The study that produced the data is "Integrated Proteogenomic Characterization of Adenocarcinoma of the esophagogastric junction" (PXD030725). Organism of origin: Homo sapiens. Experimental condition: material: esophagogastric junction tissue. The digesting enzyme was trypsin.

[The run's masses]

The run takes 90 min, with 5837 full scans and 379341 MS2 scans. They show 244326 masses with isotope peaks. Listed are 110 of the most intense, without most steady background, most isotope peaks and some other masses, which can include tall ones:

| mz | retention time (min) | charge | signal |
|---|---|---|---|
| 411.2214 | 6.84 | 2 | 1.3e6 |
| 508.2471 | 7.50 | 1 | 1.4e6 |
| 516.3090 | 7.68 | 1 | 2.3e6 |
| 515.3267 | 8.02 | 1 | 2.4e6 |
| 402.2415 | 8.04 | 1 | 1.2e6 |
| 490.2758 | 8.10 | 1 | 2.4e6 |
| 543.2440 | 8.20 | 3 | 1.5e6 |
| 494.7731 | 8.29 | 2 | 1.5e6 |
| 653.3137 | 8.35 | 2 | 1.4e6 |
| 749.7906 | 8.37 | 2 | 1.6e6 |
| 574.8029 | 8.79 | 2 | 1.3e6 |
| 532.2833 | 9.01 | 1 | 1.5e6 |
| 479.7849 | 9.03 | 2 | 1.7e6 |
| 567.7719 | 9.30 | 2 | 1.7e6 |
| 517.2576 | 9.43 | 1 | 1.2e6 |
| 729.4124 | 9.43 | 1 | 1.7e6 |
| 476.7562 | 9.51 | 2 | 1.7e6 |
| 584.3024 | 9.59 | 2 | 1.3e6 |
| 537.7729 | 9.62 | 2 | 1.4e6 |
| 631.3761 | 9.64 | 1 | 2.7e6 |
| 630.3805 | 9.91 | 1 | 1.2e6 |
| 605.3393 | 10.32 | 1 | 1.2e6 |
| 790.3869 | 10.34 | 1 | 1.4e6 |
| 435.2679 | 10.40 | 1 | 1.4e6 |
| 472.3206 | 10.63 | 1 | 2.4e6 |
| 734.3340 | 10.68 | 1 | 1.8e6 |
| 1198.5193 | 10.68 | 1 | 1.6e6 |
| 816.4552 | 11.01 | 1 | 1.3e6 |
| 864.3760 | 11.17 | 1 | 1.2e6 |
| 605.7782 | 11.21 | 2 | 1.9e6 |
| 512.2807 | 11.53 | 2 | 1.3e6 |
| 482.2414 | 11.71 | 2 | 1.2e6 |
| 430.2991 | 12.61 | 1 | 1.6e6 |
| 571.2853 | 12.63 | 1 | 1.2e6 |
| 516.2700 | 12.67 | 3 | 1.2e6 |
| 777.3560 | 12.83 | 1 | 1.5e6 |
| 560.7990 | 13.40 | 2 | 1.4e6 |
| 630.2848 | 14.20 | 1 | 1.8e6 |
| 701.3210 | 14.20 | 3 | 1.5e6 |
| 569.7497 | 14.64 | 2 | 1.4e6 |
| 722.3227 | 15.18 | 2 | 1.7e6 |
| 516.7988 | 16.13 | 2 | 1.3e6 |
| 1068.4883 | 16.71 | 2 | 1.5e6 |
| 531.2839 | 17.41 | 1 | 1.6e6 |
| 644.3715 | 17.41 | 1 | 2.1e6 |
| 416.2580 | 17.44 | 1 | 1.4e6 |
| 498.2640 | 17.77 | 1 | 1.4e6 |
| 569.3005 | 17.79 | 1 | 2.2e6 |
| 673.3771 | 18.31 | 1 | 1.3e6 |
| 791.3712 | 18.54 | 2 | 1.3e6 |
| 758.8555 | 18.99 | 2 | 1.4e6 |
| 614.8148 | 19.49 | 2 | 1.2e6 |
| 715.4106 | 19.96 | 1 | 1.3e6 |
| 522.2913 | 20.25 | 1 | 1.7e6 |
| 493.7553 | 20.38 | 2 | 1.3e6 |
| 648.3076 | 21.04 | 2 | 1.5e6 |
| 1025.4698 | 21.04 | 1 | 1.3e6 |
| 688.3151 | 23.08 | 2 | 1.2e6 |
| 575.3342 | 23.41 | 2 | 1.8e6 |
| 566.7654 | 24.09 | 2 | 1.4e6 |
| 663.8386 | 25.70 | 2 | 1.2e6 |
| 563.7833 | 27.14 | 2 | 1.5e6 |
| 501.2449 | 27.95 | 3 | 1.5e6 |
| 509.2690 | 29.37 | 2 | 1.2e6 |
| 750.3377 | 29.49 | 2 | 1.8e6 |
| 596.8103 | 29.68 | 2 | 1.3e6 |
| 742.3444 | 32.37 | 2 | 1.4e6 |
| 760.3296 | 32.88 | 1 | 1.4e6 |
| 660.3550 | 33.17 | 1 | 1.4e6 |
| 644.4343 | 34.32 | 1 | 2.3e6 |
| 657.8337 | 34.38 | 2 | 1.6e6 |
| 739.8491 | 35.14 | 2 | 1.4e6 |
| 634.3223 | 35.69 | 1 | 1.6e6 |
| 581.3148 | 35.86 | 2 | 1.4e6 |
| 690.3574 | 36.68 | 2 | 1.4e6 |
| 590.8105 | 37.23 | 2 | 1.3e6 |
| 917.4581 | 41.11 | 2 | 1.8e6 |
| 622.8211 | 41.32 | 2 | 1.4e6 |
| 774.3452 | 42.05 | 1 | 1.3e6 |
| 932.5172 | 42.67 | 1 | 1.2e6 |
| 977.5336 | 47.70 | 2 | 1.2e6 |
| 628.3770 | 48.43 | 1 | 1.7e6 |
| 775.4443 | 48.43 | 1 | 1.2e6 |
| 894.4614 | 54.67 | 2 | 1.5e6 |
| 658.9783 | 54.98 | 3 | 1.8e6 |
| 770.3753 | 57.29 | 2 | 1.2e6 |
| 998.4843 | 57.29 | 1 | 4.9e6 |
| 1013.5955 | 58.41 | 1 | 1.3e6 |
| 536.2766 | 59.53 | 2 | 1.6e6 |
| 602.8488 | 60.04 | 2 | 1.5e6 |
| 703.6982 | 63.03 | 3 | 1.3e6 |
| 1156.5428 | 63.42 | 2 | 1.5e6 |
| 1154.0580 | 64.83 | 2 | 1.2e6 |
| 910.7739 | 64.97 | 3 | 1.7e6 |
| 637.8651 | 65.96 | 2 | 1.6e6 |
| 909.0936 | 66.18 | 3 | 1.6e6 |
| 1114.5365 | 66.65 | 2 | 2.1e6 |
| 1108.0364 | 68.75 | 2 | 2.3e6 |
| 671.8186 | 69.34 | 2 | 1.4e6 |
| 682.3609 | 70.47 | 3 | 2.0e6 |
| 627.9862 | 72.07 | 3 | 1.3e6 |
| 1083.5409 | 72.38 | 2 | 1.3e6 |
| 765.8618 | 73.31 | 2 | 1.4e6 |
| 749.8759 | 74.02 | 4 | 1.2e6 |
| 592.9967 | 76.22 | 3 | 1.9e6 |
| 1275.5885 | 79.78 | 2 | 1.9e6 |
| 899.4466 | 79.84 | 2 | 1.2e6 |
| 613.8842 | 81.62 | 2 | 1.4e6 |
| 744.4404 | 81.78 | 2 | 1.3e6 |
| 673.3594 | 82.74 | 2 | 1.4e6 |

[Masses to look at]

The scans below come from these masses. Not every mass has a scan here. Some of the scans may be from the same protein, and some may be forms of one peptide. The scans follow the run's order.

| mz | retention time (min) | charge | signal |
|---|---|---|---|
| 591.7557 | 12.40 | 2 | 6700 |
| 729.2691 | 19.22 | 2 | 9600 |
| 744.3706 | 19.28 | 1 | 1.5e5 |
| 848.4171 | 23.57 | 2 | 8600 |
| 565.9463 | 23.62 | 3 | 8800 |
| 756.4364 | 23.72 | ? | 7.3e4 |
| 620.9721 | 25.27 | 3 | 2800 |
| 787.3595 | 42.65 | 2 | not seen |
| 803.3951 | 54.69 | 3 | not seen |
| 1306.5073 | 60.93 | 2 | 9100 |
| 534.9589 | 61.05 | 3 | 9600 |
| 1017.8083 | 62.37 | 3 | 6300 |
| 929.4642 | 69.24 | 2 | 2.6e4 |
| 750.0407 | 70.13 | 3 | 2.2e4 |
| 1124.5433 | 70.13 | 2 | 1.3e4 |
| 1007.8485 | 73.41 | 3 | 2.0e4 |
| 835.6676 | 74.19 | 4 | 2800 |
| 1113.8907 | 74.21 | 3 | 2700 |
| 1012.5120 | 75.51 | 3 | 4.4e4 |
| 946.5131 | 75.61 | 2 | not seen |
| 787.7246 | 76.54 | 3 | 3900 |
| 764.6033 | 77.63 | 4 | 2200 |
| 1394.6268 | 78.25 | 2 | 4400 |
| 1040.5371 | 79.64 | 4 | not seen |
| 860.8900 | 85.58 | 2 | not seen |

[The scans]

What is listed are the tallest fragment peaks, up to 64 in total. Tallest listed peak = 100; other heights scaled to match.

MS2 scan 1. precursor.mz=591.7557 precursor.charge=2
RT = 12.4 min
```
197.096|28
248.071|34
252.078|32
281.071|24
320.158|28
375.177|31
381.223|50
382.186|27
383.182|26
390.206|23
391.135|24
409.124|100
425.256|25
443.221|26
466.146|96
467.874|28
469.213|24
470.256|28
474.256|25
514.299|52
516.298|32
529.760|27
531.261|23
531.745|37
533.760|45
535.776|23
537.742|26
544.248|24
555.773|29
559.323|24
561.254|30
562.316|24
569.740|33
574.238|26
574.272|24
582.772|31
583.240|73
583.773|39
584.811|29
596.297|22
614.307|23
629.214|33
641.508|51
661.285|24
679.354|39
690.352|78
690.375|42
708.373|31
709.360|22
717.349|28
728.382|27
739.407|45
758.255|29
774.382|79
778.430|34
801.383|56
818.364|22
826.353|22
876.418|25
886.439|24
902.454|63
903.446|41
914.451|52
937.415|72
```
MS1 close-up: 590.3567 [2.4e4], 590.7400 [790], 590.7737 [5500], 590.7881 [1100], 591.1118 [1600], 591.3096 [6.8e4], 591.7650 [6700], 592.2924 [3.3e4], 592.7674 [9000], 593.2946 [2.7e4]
Peak annotations: 425.256 (y3 +LHR), 774.382 (y6 +GYE), 902.454 (y7 +Q), 281.071 (b2 +C[+39.9949]H), 409.124 (b3 +Q), 466.146 (b4 +G), 629.214 (b5 +Y), 758.255 (b6 +E), 443.221 (y7-NH3++), 583.240 (parent-NH3++)
Candidates, best first:
1. C[+39.9949]HQGYELHR | 35%
2. another sequence or form | 65%
Protein: EGF-containing fibulin-like extracellular matrix protein 2 (EFEMP2, O95967), if the peptide is right

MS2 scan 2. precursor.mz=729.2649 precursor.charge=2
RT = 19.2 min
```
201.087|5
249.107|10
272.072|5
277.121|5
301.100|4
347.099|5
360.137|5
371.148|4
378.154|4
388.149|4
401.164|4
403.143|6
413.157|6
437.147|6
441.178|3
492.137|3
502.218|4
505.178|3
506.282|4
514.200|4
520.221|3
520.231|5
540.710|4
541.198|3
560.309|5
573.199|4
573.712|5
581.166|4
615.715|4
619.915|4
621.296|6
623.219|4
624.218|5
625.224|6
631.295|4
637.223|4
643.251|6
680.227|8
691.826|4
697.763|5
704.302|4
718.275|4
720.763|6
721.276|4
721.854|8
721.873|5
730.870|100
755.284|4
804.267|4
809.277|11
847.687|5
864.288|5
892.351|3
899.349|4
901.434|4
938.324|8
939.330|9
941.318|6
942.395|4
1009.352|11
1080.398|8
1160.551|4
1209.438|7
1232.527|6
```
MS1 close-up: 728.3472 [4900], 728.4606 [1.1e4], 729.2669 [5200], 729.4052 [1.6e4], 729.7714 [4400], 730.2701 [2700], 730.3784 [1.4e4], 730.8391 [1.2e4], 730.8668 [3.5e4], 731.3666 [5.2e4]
Peak annotations: 249.107 (y2 +TE), 378.154 (y3 +E), 520.221 (y5 +AA), 277.121 (b2 +FE), 437.147 (b3 +C[+57.0215]), 623.219 (b5 +GE), 680.227 (b6 +G), 809.277 (b7 +E), 938.324 (b8 +E), 1009.352 (b9 +A), 1080.398 (b10 +A), 1209.438 (b11 +E), 360.137 (y3-H2O), 502.218 (y5-H2O), 720.763 (parent-NH3++), 401.164 (EEAA internal), 939.330 (b8 isotope)
Candidates, best first:
1. FEC[+57.0215]GEGEEAAETE | 99%
Protein: Elongation factor Ts, mitochondrial (TSFM, P43897)

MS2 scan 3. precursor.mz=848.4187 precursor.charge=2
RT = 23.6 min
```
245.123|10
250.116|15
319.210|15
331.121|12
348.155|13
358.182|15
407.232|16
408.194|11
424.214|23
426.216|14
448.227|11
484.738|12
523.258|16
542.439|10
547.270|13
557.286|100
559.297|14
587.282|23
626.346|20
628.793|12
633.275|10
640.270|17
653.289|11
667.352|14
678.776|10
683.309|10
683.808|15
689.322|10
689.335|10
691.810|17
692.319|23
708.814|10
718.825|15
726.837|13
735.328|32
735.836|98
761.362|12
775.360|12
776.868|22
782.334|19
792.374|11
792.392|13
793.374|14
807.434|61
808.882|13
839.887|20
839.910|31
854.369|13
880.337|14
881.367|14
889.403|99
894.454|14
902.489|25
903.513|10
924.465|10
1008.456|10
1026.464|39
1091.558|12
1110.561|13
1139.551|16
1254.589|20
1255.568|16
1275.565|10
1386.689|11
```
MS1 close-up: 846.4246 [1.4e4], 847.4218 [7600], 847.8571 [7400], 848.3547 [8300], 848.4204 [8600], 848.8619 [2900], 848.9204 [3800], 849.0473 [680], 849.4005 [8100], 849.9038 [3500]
Peak annotations: 424.214 (y3 +NYK), 587.282 (y4 +Y), 889.403 (y7 +SNT), 1026.464 (y8 +H), 1139.551 (y9 +I), 1254.589 (y10 +D), 691.810 (y11++ +Q), 735.328 (y12++ +S), 557.286 (b5), 807.434 (b7 +IH), 894.454 (b8 +S), 1386.689 (b12), 775.360 (b13++ +Y), 1008.456 (y8-H2O), 683.309 (y11-NH3++), 726.837 (y12-NH3++), 1091.558 (b10-H2O), 839.910 (parent-NH3++), 331.121 (SQD internal), 683.808 (y11-NH3++ isotope)
Candidates, best first:
1. LISQDIHSNTYNYK | 99%
Protein: 60S ribosomal export protein NMD3 (NMD3, Q96D46)

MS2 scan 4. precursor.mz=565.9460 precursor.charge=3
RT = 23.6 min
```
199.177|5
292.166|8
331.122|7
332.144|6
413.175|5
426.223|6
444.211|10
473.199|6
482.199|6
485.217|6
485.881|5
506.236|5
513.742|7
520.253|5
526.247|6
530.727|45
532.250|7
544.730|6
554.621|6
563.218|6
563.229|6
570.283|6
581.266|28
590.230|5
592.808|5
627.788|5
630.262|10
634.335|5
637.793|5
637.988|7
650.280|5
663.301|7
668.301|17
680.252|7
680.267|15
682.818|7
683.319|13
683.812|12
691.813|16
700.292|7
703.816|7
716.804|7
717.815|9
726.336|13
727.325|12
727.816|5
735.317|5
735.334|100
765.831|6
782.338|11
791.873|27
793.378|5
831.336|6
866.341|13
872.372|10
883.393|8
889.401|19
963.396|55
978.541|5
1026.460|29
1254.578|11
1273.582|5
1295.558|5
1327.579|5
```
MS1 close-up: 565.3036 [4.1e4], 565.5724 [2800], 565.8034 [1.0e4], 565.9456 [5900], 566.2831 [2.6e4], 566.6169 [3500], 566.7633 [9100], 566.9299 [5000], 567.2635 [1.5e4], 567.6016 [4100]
The same neutral mass as scan 3, in a different charge state and at about the same time. The peaks in common include that scan's y7, y8, y10, y11++ and y12++.
Peak annotations: 889.401 (y7), 1026.460 (y8 +H), 513.742 (y8++), 570.283 (y9++ +I), 1254.578 (y10 +D), 627.788 (y10++), 691.813 (y11++ +Q), 735.334 (y12++ +S), 791.873 (y13++ +I), 292.166 (y2-H2O), 872.372 (y7-NH3), 682.818 (y11-H2O++), 683.319 (y11-NH3++), 726.336 (y12-H2O++), 199.177 (a2), 331.122 (SQD internal)
Candidates, best first:
1. LISQDIHSNTYNYK | 99%
Protein: 60S ribosomal export protein NMD3 (NMD3, Q96D46)

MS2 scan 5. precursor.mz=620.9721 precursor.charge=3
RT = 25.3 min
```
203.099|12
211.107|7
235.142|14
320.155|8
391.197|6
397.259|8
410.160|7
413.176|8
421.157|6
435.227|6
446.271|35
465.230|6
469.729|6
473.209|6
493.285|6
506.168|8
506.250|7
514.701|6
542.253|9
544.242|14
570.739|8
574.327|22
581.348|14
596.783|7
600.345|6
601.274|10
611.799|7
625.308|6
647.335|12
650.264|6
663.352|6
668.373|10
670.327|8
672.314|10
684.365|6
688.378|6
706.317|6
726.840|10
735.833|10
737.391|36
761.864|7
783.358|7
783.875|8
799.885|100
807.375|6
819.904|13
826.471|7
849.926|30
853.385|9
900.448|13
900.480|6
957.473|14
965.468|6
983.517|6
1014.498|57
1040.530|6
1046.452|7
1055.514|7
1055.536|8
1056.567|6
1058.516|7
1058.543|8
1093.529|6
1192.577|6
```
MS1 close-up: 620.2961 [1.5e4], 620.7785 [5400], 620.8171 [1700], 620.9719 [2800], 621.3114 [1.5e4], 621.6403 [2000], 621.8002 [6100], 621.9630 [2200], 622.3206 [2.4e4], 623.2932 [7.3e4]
Peak annotations: 397.259 (y3 +LHK), 581.348 (y5 +PS), 668.373 (y6 +S), 1055.536 (y10), 1192.577 (y11 +H), 799.885 (y15++), 320.155 (b3 +YVG), 235.142 (a2)
Candidates, best first:
1. YVGSYVHGAMQSPSLHK | 70%
2. another sequence or form | 30%
Protein: Elongation factor Ts, mitochondrial (TSFM, P43897), if the peptide is right

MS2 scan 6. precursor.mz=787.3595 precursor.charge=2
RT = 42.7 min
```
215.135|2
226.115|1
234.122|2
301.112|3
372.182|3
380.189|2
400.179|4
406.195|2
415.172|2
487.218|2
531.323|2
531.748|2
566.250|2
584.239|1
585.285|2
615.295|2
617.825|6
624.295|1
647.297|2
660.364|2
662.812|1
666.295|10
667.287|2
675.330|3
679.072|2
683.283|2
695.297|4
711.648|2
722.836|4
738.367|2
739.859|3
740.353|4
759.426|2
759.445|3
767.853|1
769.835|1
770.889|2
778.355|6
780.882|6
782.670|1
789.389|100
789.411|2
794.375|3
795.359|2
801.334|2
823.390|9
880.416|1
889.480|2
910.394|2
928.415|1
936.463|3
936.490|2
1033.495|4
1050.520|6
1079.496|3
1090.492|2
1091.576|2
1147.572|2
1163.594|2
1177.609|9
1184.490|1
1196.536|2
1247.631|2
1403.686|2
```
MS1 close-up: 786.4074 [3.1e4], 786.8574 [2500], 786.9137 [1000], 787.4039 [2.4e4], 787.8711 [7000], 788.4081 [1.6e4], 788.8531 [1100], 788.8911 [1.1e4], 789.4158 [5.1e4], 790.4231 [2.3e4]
Peak annotations: 647.297 (y5), 794.375 (y6 +F), 1079.496 (y9 +GLD), 666.295 (y11++ +HD), 722.836 (y12++ +I), 380.189 (b3 +EIH), 1090.492 (b9), 531.748 (y9-NH3++), 215.135 (a2), 778.355 (parent-H2O++)
Candidates, best first:
1. EIHDGLDFYYSSK | 90%
Protein: 60S ribosomal export protein NMD3 (NMD3, Q96D46)

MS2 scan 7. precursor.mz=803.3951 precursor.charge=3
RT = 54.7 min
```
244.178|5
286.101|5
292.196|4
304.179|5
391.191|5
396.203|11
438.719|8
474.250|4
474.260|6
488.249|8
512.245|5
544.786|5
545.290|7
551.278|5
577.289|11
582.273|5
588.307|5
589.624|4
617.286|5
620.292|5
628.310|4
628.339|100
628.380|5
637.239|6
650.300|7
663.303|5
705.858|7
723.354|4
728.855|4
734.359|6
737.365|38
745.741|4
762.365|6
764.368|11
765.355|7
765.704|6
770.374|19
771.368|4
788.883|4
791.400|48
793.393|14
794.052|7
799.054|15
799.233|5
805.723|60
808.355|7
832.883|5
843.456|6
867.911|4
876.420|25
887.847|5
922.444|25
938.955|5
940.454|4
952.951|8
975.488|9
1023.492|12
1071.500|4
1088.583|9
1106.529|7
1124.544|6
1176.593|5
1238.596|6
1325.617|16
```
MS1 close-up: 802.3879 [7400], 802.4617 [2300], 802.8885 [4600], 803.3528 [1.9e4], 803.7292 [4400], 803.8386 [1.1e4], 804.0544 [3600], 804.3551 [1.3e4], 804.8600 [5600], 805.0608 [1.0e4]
Peak annotations: 650.300 (y6), 808.355 (y8 +GT), 705.858 (y14++), 1106.529 (y21++), 770.374 (y22+++ +P), 1176.593 (b11-H2O)
Candidates, best first:
1. VPLEDLSEDPVVGHLGTSTEEGK | 60%
2. another sequence or form | 40%
Protein: tRNA (guanine-N(7)-)-methyltransferase (METTL1, Q9UBP6), if the peptide is right

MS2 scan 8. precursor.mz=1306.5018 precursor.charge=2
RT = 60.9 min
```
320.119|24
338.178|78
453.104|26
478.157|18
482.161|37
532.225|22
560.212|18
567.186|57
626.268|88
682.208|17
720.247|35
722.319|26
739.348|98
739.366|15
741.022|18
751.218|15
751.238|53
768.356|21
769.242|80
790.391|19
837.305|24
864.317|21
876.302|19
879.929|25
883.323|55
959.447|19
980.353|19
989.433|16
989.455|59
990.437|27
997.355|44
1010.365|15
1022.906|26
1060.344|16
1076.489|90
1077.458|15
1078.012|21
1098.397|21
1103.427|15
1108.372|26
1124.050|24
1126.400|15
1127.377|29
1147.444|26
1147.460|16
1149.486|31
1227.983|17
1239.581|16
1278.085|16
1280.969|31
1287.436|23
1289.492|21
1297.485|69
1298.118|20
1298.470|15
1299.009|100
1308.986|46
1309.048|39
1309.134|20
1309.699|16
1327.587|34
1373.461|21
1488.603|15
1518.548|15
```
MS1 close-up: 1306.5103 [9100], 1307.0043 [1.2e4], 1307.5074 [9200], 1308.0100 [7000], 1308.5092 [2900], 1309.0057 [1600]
Peak annotations: 338.178 (y2 +YR), 626.268 (y4 +C[+57.0215]Q), 739.348 (y5 +L), 989.455 (y7 +SY), 1076.489 (y8 +S), 1103.427 (y17++), 320.119 (b3 +DGF), 567.186 (b5 +SC[+57.0215]), 769.242 (b7 +SD), 997.355 (b9 +ID), 1126.400 (b10 +E), 1373.461 (b12 +C[+57.0215]S), 722.319 (y5-NH3), 751.238 (b7-H2O), 864.317 (b8-H2O), 1108.372 (b10-H2O), 1098.397 (a10), 1297.485 (parent-H2O++)
Candidates, best first:
1. DGFSC[+57.0215]SDIDEC[+57.0215]SYSSYLC[+57.0215]QYR | 99%
Protein: EGF-containing fibulin-like extracellular matrix protein 2 (EFEMP2, O95967)

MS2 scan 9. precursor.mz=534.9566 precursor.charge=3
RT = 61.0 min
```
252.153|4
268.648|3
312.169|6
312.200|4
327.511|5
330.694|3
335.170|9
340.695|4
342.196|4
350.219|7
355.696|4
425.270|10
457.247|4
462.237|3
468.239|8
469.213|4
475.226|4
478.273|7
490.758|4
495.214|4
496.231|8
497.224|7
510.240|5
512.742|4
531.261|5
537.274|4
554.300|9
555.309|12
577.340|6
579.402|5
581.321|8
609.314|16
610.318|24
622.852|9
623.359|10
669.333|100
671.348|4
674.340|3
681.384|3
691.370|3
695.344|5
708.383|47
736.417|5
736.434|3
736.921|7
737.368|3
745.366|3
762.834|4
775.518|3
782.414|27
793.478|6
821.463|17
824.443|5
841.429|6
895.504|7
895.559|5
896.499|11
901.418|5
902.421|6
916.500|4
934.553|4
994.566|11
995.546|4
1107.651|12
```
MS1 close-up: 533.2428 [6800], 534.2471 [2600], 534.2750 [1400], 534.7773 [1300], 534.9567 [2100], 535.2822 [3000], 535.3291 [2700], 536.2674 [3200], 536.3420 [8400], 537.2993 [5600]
Peak annotations: 425.270 (y3 +LHR), 554.300 (y4 +E), 669.333 (y5 +D), 335.170 (y5++), 782.414 (y6 +I), 895.504 (y7 +L), 994.566 (y8 +V), 1107.651 (y9 +L), 622.852 (y10++ +H), 736.417 (y12++ +NL), 496.231 (b4), 609.314 (b5 +L), 708.383 (b6 +V), 821.463 (b7 +L), 934.553 (b8 +I), 537.274 (y4-NH3), 268.648 (y4-H2O++), 691.370 (b6-NH3), 468.239 (a4), 581.321 (a5), 793.478 (a7), 350.219 (HLV internal), 478.273 (NLHL internal), 623.359 (y10++ isotope), 736.921 (y12++ isotope)
Candidates, best first:
1. MNLHLVLIDELHR | 99%
Protein: Exocyst complex component 4 (EXOC4, Q96A65)

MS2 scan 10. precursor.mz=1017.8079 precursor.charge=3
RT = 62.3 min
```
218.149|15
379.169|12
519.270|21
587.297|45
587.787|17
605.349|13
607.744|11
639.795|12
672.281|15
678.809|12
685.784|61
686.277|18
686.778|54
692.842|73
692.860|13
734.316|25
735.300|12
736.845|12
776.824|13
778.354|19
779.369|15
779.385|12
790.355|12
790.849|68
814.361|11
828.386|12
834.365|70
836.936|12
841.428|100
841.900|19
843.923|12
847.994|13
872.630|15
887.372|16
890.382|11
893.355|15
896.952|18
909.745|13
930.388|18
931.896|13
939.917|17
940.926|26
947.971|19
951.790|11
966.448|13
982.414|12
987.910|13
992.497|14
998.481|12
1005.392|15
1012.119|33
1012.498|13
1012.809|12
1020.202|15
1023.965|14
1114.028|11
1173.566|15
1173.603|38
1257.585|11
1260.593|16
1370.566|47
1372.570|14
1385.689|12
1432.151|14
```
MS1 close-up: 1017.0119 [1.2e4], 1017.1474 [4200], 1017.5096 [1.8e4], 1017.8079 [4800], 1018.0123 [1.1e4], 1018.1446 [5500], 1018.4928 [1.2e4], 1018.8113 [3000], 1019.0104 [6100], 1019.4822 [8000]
Peak annotations: 519.270 (y4), 778.354 (y6 +C[+57.0215]V), 1173.603 (y10), 587.297 (y10++), 692.842 (y12++ +PN), 841.428 (y15++ +PIS), 379.169 (b4), 605.349 (b6 +IL), 607.744 (b10++), 1370.566 (b12 +GV), 685.784 (b12++), 734.316 (b13++ +P), 790.849 (b14++ +I), 834.365 (b15++ +S), 939.917 (b17++ +PN), 1023.965 (b19++ +PA), 1012.119 (parent-NH3+++)
Candidates, best first:
1. SPGHILC[+57.0215]C[+57.0215]EC[+57.0215]GVPISPNPANIC[+57.0215]VAC[+57.0215]LR | 90%
Protein: 60S ribosomal export protein NMD3 (NMD3, Q96D46)

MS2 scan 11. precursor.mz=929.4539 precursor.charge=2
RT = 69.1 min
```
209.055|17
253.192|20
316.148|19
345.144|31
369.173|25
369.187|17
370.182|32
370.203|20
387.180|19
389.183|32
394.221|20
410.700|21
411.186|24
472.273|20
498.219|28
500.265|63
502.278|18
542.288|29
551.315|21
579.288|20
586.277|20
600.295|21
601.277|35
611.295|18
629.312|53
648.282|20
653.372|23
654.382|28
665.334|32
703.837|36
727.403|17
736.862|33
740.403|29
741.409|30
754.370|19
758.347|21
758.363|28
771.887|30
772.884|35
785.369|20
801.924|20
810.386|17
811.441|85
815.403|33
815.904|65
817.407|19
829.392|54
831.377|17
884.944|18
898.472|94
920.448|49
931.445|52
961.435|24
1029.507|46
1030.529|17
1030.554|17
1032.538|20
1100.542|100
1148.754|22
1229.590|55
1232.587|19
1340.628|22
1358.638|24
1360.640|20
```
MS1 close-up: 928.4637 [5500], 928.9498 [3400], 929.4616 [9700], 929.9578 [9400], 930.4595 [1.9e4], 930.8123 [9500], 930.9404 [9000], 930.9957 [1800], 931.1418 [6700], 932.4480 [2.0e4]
Peak annotations: 653.372 (y5), 740.403 (y6 +S), 811.441 (y7 +A), 898.472 (y8 +S), 1029.507 (y9 +M), 1100.542 (y10 +A), 1229.590 (y11 +E), 1358.638 (y12 +E), 771.887 (y14++ +AI), 815.403 (y15++ +S), 316.148 (b3 +DIS), 387.180 (b4 +A), 500.265 (b5 +I), 629.312 (b6 +E), 758.363 (b7 +E), 829.392 (b8 +A), 394.221 (y3-H2O), 1340.628 (y12-H2O), 369.173 (b4-H2O), 611.295 (b6-H2O), 472.273 (a5), 920.448 (parent-H2O++), 815.904 (y15++ isotope)
Candidates, best first:
1. DISAIEEAMSASLQQHK | 99%
Protein: Exocyst complex component 4 (EXOC4, Q96A65)

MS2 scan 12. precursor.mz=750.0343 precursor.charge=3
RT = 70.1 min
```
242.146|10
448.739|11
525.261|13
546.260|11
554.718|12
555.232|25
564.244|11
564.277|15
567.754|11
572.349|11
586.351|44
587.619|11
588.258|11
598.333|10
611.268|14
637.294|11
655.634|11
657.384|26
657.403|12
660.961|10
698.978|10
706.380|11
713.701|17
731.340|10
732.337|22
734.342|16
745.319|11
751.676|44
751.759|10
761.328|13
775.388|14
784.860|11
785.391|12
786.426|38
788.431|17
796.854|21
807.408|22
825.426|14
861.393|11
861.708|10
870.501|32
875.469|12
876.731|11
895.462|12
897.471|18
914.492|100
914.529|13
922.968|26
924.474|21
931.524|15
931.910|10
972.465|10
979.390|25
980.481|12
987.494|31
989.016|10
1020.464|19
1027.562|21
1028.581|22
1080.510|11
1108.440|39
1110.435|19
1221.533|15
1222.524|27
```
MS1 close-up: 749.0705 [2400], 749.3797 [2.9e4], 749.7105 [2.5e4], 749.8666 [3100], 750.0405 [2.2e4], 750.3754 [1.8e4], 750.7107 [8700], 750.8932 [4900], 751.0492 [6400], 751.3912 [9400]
Peak annotations: 586.351 (y6), 657.384 (y7 +A), 786.426 (y8 +E), 914.492 (y9 +Q), 1027.562 (y10 +L), 761.328 (b6), 979.390 (b8 +SM), 1108.440 (b9 +E), 554.718 (b9++), 1221.533 (b10 +L), 611.268 (b10++), 897.471 (y9-NH3), 448.739 (y9-H2O++)
Candidates, best first:
1. SLHEYMSMELLQEAGVSVPK | 90%
Protein: Succinate--CoA ligase [ADP-forming] subunit beta, mitochondrial (SUCLA2, Q9P2R7)

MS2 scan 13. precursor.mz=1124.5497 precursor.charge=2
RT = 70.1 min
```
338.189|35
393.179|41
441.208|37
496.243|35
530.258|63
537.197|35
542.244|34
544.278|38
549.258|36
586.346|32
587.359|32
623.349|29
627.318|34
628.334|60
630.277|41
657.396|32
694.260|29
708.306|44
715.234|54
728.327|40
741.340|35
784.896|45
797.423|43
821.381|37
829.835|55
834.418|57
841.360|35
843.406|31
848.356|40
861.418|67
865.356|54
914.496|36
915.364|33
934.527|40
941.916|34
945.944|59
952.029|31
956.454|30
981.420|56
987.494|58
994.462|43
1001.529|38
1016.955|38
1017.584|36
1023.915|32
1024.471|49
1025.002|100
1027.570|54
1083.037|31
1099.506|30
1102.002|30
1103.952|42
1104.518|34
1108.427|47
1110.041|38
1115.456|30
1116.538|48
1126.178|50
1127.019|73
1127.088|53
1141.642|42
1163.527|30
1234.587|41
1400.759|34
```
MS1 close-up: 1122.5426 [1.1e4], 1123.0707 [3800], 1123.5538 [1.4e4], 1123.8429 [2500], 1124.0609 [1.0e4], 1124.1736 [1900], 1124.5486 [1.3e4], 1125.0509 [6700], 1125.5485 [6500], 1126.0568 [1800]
Same neutral mass as scan 12, in a different charge state and at about the same time. Recurring here: scan 12's b9, y6, y7, y9 and y10.
Peak annotations: 586.346 (y6), 657.396 (y7 +A), 914.496 (y9 +QE), 1027.570 (y10 +L), 1400.759 (y13 +MEL), 1024.471 (y18++), 630.277 (b5), 848.356 (b7 +MS), 1108.427 (b9 +ME), 994.462 (b18-NH3++)
Candidates, best first:
1. SLHEYMSMELLQEAGVSVPK | 55%
2. another sequence or form | 45%
Protein: Succinate--CoA ligase [ADP-forming] subunit beta, mitochondrial (SUCLA2, Q9P2R7), if the peptide is right

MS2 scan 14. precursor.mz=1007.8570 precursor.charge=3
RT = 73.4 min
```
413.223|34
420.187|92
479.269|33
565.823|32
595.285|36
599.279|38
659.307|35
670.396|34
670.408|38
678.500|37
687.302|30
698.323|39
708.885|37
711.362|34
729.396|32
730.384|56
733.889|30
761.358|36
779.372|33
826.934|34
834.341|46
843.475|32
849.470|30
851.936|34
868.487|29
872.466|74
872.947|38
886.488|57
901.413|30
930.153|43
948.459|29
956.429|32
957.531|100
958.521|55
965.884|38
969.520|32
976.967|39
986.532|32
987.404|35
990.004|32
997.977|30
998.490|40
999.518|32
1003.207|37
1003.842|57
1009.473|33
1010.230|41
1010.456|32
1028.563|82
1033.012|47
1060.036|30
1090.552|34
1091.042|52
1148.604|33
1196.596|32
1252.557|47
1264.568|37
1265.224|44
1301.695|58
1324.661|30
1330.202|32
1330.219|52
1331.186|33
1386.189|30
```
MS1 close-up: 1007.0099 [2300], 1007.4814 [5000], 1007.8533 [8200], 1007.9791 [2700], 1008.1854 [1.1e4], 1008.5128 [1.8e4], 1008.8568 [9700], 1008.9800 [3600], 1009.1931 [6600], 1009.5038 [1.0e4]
Peak annotations: 670.408 (y6), 886.488 (y8 +ES), 957.531 (y9 +A), 479.269 (y9++), 1028.563 (y10 +A), 1090.552 (y22++), 1301.695 (y26++), 1330.202 (y27++ +G), 420.187 (b4), 729.396 (b7 +PVL), 986.532 (b10 +IGS), 1324.661 (b14), 1033.012 (b21++), 868.487 (y8-H2O), 733.889 (y14-H2O++), 599.279 (b6-NH3), 969.520 (b10-NH3), 1060.036 (b22-NH3++)
Candidates, best first:
1. SFQGPVLIGSSHGGVNIEDVAAESPEAIIK | 90%
Protein: Succinate--CoA ligase [ADP-forming] subunit beta, mitochondrial (SUCLA2, Q9P2R7)

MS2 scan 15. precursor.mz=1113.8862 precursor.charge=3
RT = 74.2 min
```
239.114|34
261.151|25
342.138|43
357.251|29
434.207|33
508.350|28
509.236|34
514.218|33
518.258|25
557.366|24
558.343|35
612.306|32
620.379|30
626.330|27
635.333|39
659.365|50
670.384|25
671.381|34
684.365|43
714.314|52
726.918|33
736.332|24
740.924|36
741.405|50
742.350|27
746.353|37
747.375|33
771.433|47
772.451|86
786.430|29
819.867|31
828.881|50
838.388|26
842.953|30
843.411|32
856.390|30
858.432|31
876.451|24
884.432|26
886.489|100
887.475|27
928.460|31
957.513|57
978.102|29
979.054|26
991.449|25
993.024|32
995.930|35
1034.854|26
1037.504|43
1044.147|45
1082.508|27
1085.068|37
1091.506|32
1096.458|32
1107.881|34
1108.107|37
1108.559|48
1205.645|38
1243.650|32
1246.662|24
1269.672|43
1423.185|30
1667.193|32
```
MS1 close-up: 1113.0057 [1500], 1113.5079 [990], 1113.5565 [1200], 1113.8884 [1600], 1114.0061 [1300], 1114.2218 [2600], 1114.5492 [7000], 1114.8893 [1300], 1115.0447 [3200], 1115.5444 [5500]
Peak annotations: 261.151 (y2 +NK), 626.330 (y5 +EHV), 1082.508 (y9), 714.314 (y12++ +ANC[+57.0215]), 239.114 (b2 +TH), 659.365 (b6), 772.451 (b7 +L), 886.489 (b8 +N), 684.365 (b13++), 740.924 (b14++ +L), 842.953 (b16++ +GF), 819.867 (y14-NH3++), 1107.881 (parent-H2O+++)
Candidates, best first:
1. THLGHLLNPGDLVLGFDLANC[+57.0215]NLNDEHVNK | 90%
Protein: 60S ribosomal export protein NMD3 (NMD3, Q96D46)

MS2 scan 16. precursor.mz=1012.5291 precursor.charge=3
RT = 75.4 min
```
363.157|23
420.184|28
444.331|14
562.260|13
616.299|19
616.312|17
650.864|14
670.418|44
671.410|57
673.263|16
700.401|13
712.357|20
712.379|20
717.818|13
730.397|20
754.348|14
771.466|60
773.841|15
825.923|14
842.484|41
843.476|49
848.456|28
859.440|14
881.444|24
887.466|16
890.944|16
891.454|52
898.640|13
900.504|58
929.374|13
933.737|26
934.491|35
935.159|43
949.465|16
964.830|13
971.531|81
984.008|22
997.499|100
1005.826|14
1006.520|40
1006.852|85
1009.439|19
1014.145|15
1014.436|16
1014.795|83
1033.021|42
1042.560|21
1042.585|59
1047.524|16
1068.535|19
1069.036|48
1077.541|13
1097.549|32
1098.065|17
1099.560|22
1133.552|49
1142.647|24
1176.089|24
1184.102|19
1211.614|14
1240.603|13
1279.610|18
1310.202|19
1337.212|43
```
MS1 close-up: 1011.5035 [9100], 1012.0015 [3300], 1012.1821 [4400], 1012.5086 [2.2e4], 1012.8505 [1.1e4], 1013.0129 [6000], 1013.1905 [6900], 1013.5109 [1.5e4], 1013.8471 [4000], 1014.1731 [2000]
Peak annotations: 771.466 (y7), 900.504 (y8 +E), 971.531 (y9 +A), 1042.585 (y10 +A), 1069.036 (y21++), 1097.549 (y22++ +G), 1337.212 (y27++), 934.491 (y28+++ +Q), 420.184 (b4), 616.312 (b6 +PV), 842.484 (b8 +LI), 712.379 (b15++), 825.923 (b17++ +NI), 997.499 (b20++ +EDV), 1033.021 (b21++ +A), 1068.535 (b22++ +A), 712.357 (b7-NH3), 881.444 (b18-H2O++), 1006.520 (parent-H2O+++), 1006.852 (parent-NH3+++)
Candidates, best first:
1. SFQGPVLIGSSHGGVNIEDVAAESPE[+14.0157]AIIK | 15%
2. SFQGPVLIGSSHGGVNIEDVAAE[+14.0157]SPEAIIK | 10%
3. another sequence or form | 75%
Protein: Succinate--CoA ligase [ADP-forming] subunit beta, mitochondrial (SUCLA2, Q9P2R7), if the peptide is right

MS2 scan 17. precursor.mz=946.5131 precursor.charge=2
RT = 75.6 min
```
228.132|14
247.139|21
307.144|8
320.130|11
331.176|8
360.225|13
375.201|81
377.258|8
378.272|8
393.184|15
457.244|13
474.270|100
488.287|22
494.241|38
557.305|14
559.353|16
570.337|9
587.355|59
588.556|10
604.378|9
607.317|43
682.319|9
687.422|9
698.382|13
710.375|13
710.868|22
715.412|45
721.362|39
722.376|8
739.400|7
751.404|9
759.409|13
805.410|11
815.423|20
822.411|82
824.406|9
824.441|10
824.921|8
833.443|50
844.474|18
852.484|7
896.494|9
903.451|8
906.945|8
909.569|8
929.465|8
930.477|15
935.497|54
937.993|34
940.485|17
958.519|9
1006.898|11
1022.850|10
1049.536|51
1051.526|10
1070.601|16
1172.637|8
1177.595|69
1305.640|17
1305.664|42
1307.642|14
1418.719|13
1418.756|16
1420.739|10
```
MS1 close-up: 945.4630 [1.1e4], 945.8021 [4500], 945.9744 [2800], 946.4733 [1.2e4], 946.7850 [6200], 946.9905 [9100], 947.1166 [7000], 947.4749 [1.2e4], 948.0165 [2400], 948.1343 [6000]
Peak annotations: 393.184 (y3 +MSR), 494.241 (y4 +T), 607.317 (y5 +I), 721.362 (y6 +N), 822.411 (y7 +T), 935.497 (y8 +L), 1049.536 (y9 +N), 1177.595 (y10 +Q), 1305.664 (y11 +Q), 1418.756 (y12 +L), 759.409 (y13++ +V), 228.132 (b2 +NI), 375.201 (b3 +F), 474.270 (b4 +V), 587.355 (b5 +L), 715.412 (b6 +Q), 1070.601 (b9 +QNL), 824.441 (y14-NH3++), 457.244 (b4-NH3), 570.337 (b5-NH3), 698.382 (b6-NH3), 940.485 (b8-NH3), 937.993 (parent-NH3++), 360.225 (IFV internal), 488.287 (FVLQ internal)
Candidates, best first:
1. NIFVLQQNLTNITMSR | 99%
Protein: Exocyst complex component 4 (EXOC4, Q96A65)

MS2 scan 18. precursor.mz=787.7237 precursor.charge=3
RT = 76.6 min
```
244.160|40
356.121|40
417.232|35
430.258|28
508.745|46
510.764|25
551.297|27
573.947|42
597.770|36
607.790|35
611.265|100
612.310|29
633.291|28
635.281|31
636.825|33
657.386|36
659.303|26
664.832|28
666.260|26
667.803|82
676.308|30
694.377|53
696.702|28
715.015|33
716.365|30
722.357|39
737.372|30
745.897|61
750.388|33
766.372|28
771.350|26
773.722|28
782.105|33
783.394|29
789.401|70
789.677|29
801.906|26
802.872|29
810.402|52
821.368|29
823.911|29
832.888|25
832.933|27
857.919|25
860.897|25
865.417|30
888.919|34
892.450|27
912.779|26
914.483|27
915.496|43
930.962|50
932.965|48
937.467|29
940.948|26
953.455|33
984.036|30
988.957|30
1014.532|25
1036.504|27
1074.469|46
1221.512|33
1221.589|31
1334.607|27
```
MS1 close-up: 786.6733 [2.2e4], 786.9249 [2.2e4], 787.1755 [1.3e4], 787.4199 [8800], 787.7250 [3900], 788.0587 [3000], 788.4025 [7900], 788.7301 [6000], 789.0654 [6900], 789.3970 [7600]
Compared with scan 12, the neutral mass is about 113.07 Da heavier. The peaks in common include scan 12's y7 and y9. Shifted by that mass, divided by the ion's charge: scan 12's b9 to 1221.512 (b10 here), b9++ to 611.265 (b10++ here), b10 to 1334.607 (b11 here), b10++ to 667.803 (b11++ here).
Peak annotations: 244.160 (y2 +PK), 430.258 (y4 +SV), 657.386 (y7 +AGV), 914.483 (y9 +QE), 1221.512 (b10), 611.265 (b10++), 1334.607 (b11 +L), 667.803 (b11++), 1074.469 (b9-H2O)
Candidates, best first:
1. LSLHEYMSMELLQEAGVSVPK | 70%
2. another sequence or form | 30%
Protein: Succinate--CoA ligase [ADP-forming] subunit beta, mitochondrial (SUCLA2, Q9P2R7), if the peptide is right

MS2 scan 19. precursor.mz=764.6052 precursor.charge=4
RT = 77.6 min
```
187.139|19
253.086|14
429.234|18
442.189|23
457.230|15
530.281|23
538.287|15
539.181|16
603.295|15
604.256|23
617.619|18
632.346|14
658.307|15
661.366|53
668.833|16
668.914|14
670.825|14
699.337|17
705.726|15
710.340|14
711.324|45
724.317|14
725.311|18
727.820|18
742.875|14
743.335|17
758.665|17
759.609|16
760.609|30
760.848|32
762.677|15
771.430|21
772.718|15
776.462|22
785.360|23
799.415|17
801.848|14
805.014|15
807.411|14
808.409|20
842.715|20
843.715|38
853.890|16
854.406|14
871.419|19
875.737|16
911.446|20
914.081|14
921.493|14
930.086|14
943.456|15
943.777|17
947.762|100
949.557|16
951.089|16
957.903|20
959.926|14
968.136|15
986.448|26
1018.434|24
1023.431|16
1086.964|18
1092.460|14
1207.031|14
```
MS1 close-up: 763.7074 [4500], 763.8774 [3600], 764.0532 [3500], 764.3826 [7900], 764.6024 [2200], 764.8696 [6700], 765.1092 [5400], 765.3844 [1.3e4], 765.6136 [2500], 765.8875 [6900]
Peak annotations: 661.366 (y5), 670.825 (y10++), 959.926 (y14++), 724.317 (y16+++ +HD), 1207.031 (y18++ +EL), 805.014 (y18+++), 842.715 (y19+++ +L), 875.737 (y20+++ +V), 914.081 (y21+++ +D), 947.762 (y22+++ +T), 530.281 (b5), 429.234 (ITDV internal), 457.230 (DVLE internal)
Candidates, best first:
1. TITDVLELHDWMC[+57.0215]THFEEHPLFER | 70%
2. another sequence or form | 30%
Protein: tRNA (guanine-N(7)-)-methyltransferase (METTL1, Q9UBP6), if the peptide is right

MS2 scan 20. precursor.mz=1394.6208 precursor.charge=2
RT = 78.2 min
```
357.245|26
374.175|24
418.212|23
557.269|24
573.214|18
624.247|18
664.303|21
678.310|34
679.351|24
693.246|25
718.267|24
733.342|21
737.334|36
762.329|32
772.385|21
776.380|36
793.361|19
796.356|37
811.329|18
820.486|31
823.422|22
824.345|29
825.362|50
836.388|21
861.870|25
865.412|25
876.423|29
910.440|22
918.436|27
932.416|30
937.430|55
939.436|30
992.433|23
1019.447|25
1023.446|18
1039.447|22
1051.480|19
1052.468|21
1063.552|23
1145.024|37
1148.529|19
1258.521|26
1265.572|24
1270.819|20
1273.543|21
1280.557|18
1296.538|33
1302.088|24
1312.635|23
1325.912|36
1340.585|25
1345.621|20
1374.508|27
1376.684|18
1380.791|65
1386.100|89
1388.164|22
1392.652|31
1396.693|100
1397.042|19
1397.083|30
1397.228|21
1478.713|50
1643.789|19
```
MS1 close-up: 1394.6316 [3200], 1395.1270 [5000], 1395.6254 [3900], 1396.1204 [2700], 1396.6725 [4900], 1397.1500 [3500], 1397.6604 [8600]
Peak annotations: 624.247 (y5), 737.334 (y6 +L), 836.388 (y7 +V), 824.345 (b7), 937.430 (b8 +I), 1051.480 (b9 +N), 1148.529 (b10 +P), 796.356 (a7), 1386.100 (parent-NH3++)
Candidates, best first:
1. YDATMIEINPMVEDSDGAVLC[+57.0215]MDAK | 90%
Protein: Succinate--CoA ligase [ADP-forming] subunit beta, mitochondrial (SUCLA2, Q9P2R7)

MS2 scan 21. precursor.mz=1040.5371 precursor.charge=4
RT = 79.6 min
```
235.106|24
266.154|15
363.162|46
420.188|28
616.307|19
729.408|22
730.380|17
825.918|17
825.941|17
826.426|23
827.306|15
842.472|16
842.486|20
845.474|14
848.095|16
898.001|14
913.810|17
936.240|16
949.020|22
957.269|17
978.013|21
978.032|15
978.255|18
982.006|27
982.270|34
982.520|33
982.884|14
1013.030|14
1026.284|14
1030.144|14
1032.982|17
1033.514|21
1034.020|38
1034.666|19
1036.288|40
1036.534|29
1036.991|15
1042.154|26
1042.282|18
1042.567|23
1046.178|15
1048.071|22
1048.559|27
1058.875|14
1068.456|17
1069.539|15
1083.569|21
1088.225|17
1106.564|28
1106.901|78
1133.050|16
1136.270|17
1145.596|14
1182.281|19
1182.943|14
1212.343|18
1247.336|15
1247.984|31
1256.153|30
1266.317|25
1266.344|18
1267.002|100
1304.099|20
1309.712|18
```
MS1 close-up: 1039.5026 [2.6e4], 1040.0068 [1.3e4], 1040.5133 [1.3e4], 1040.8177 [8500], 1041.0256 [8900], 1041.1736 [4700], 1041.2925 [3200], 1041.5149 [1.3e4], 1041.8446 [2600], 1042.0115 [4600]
Peak annotations: -
Candidates, best first: no confident match

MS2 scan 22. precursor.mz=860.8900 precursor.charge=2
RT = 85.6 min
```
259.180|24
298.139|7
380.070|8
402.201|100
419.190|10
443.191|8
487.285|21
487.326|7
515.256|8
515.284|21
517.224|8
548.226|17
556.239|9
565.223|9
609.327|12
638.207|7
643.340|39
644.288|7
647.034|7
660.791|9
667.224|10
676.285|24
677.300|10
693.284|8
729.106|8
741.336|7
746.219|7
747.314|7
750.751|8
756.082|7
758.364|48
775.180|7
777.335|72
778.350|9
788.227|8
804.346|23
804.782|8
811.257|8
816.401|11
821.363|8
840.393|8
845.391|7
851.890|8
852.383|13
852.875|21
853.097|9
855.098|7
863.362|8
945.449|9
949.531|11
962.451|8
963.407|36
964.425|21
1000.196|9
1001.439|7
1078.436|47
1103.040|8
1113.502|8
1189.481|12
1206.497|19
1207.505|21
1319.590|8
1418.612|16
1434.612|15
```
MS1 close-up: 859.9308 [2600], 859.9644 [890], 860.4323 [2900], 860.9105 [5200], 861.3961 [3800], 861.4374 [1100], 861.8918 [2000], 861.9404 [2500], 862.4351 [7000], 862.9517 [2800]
Peak annotations: 419.190 (y3 +DER), 548.226 (y4 +E), 676.285 (y5 +Q), 777.335 (y6 +T), 963.407 (y7 +W), 1078.436 (y8 +D), 1206.497 (y9 +Q), 1319.590 (y10 +L), 1434.612 (y11 +D), 402.201 (b3 +[+26.0157]-IFD), 515.284 (b4 +L), 643.340 (b5 +Q), 758.364 (b6 +D), 1189.481 (y9-NH3), 741.336 (b6-NH3), 259.180 (a2), 851.890 (parent-H2O++), 852.383 (parent-NH3++), 1207.505 (y9 isotope)
Candidates, best first:
1. [+26.0157]-IFDLQDWTQEDER | 85%
2. another sequence or form | 15%
Protein: Succinate--CoA ligase [ADP-forming] subunit beta, mitochondrial (SUCLA2, Q9P2R7)

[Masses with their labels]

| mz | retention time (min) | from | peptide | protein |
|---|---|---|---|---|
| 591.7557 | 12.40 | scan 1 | C[+39.9949]HQGYELHR (only a guess) | EFEMP2, if the peptide is right |
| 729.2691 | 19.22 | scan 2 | FEC[+57.0215]GEGEEAAETE | TSFM |
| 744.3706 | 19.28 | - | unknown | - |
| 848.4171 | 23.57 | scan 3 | LISQDIHSNTYNYK | NMD3 |
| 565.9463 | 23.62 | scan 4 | LISQDIHSNTYNYK | NMD3 |
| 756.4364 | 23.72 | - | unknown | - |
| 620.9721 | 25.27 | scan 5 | YVGSYVHGAMQSPSLHK (uncertain) | TSFM, if the peptide is right |
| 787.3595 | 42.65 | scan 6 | EIHDGLDFYYSSK | NMD3 |
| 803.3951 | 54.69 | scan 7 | VPLEDLSEDPVVGHLGTSTEEGK (uncertain) | METTL1, if the peptide is right |
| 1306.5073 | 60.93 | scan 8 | DGFSC[+57.0215]SDIDEC[+57.0215]SYSSYLC[+57.0215]QYR | EFEMP2 |
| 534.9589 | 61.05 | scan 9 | MNLHLVLIDELHR | EXOC4 |
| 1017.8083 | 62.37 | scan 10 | SPGHILC[+57.0215]C[+57.0215]EC[+57.0215]GVPISPNPANIC[+57.0215]VAC[+57.0215]LR | NMD3 |
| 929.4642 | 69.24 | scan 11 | DISAIEEAMSASLQQHK | EXOC4 |
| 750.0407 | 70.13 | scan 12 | SLHEYMSMELLQEAGVSVPK | SUCLA2 |
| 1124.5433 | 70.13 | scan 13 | SLHEYMSMELLQEAGVSVPK (uncertain) | SUCLA2, if the peptide is right |
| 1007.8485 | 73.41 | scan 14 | SFQGPVLIGSSHGGVNIEDVAAESPEAIIK | SUCLA2 |
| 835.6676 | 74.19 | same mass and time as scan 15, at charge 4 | THLGHLLNPGDLVLGFDLANC[+57.0215]NLNDEHVNK | NMD3 |
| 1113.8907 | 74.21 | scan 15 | THLGHLLNPGDLVLGFDLANC[+57.0215]NLNDEHVNK | NMD3 |
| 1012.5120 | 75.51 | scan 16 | SFQGPVLIGSSHGGVNIEDVAAESPE[+14.0157]AIIK (only a guess) | SUCLA2, if the peptide is right |
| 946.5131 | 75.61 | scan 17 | NIFVLQQNLTNITMSR | EXOC4 |
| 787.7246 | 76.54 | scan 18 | LSLHEYMSMELLQEAGVSVPK (uncertain) | SUCLA2, if the peptide is right |
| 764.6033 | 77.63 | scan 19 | TITDVLELHDWMC[+57.0215]THFEEHPLFER (uncertain) | METTL1, if the peptide is right |
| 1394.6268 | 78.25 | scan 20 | YDATMIEINPMVEDSDGAVLC[+57.0215]MDAK | SUCLA2 |
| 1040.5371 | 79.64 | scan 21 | unknown | - |
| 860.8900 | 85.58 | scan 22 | [+26.0157]-IFDLQDWTQEDER | SUCLA2 |

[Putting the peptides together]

- Scans 3, 4, 6, 10 and 15: 4 peptides of 60S ribosomal export protein NMD3 (NMD3, Q96D46). These scans cover residues 11-37, 190-202, 226-239 and 363-392 of its 503 residues.
- Scans 9, 11 and 17: 3 peptides of Exocyst complex component 4 (EXOC4, Q96A65). These scans cover residues 186-198, 820-836 and 873-888 of its 974 residues.
- Scans 12, 14, 20 and 22: 4 peptides of Succinate--CoA ligase [ADP-forming] subunit beta, mitochondrial (SUCLA2, Q9P2R7). These scans cover residues 54-73, 176-205, 250-274 and 288-300 of its 463 residues. Scans 13, 16 and 18 may belong here too.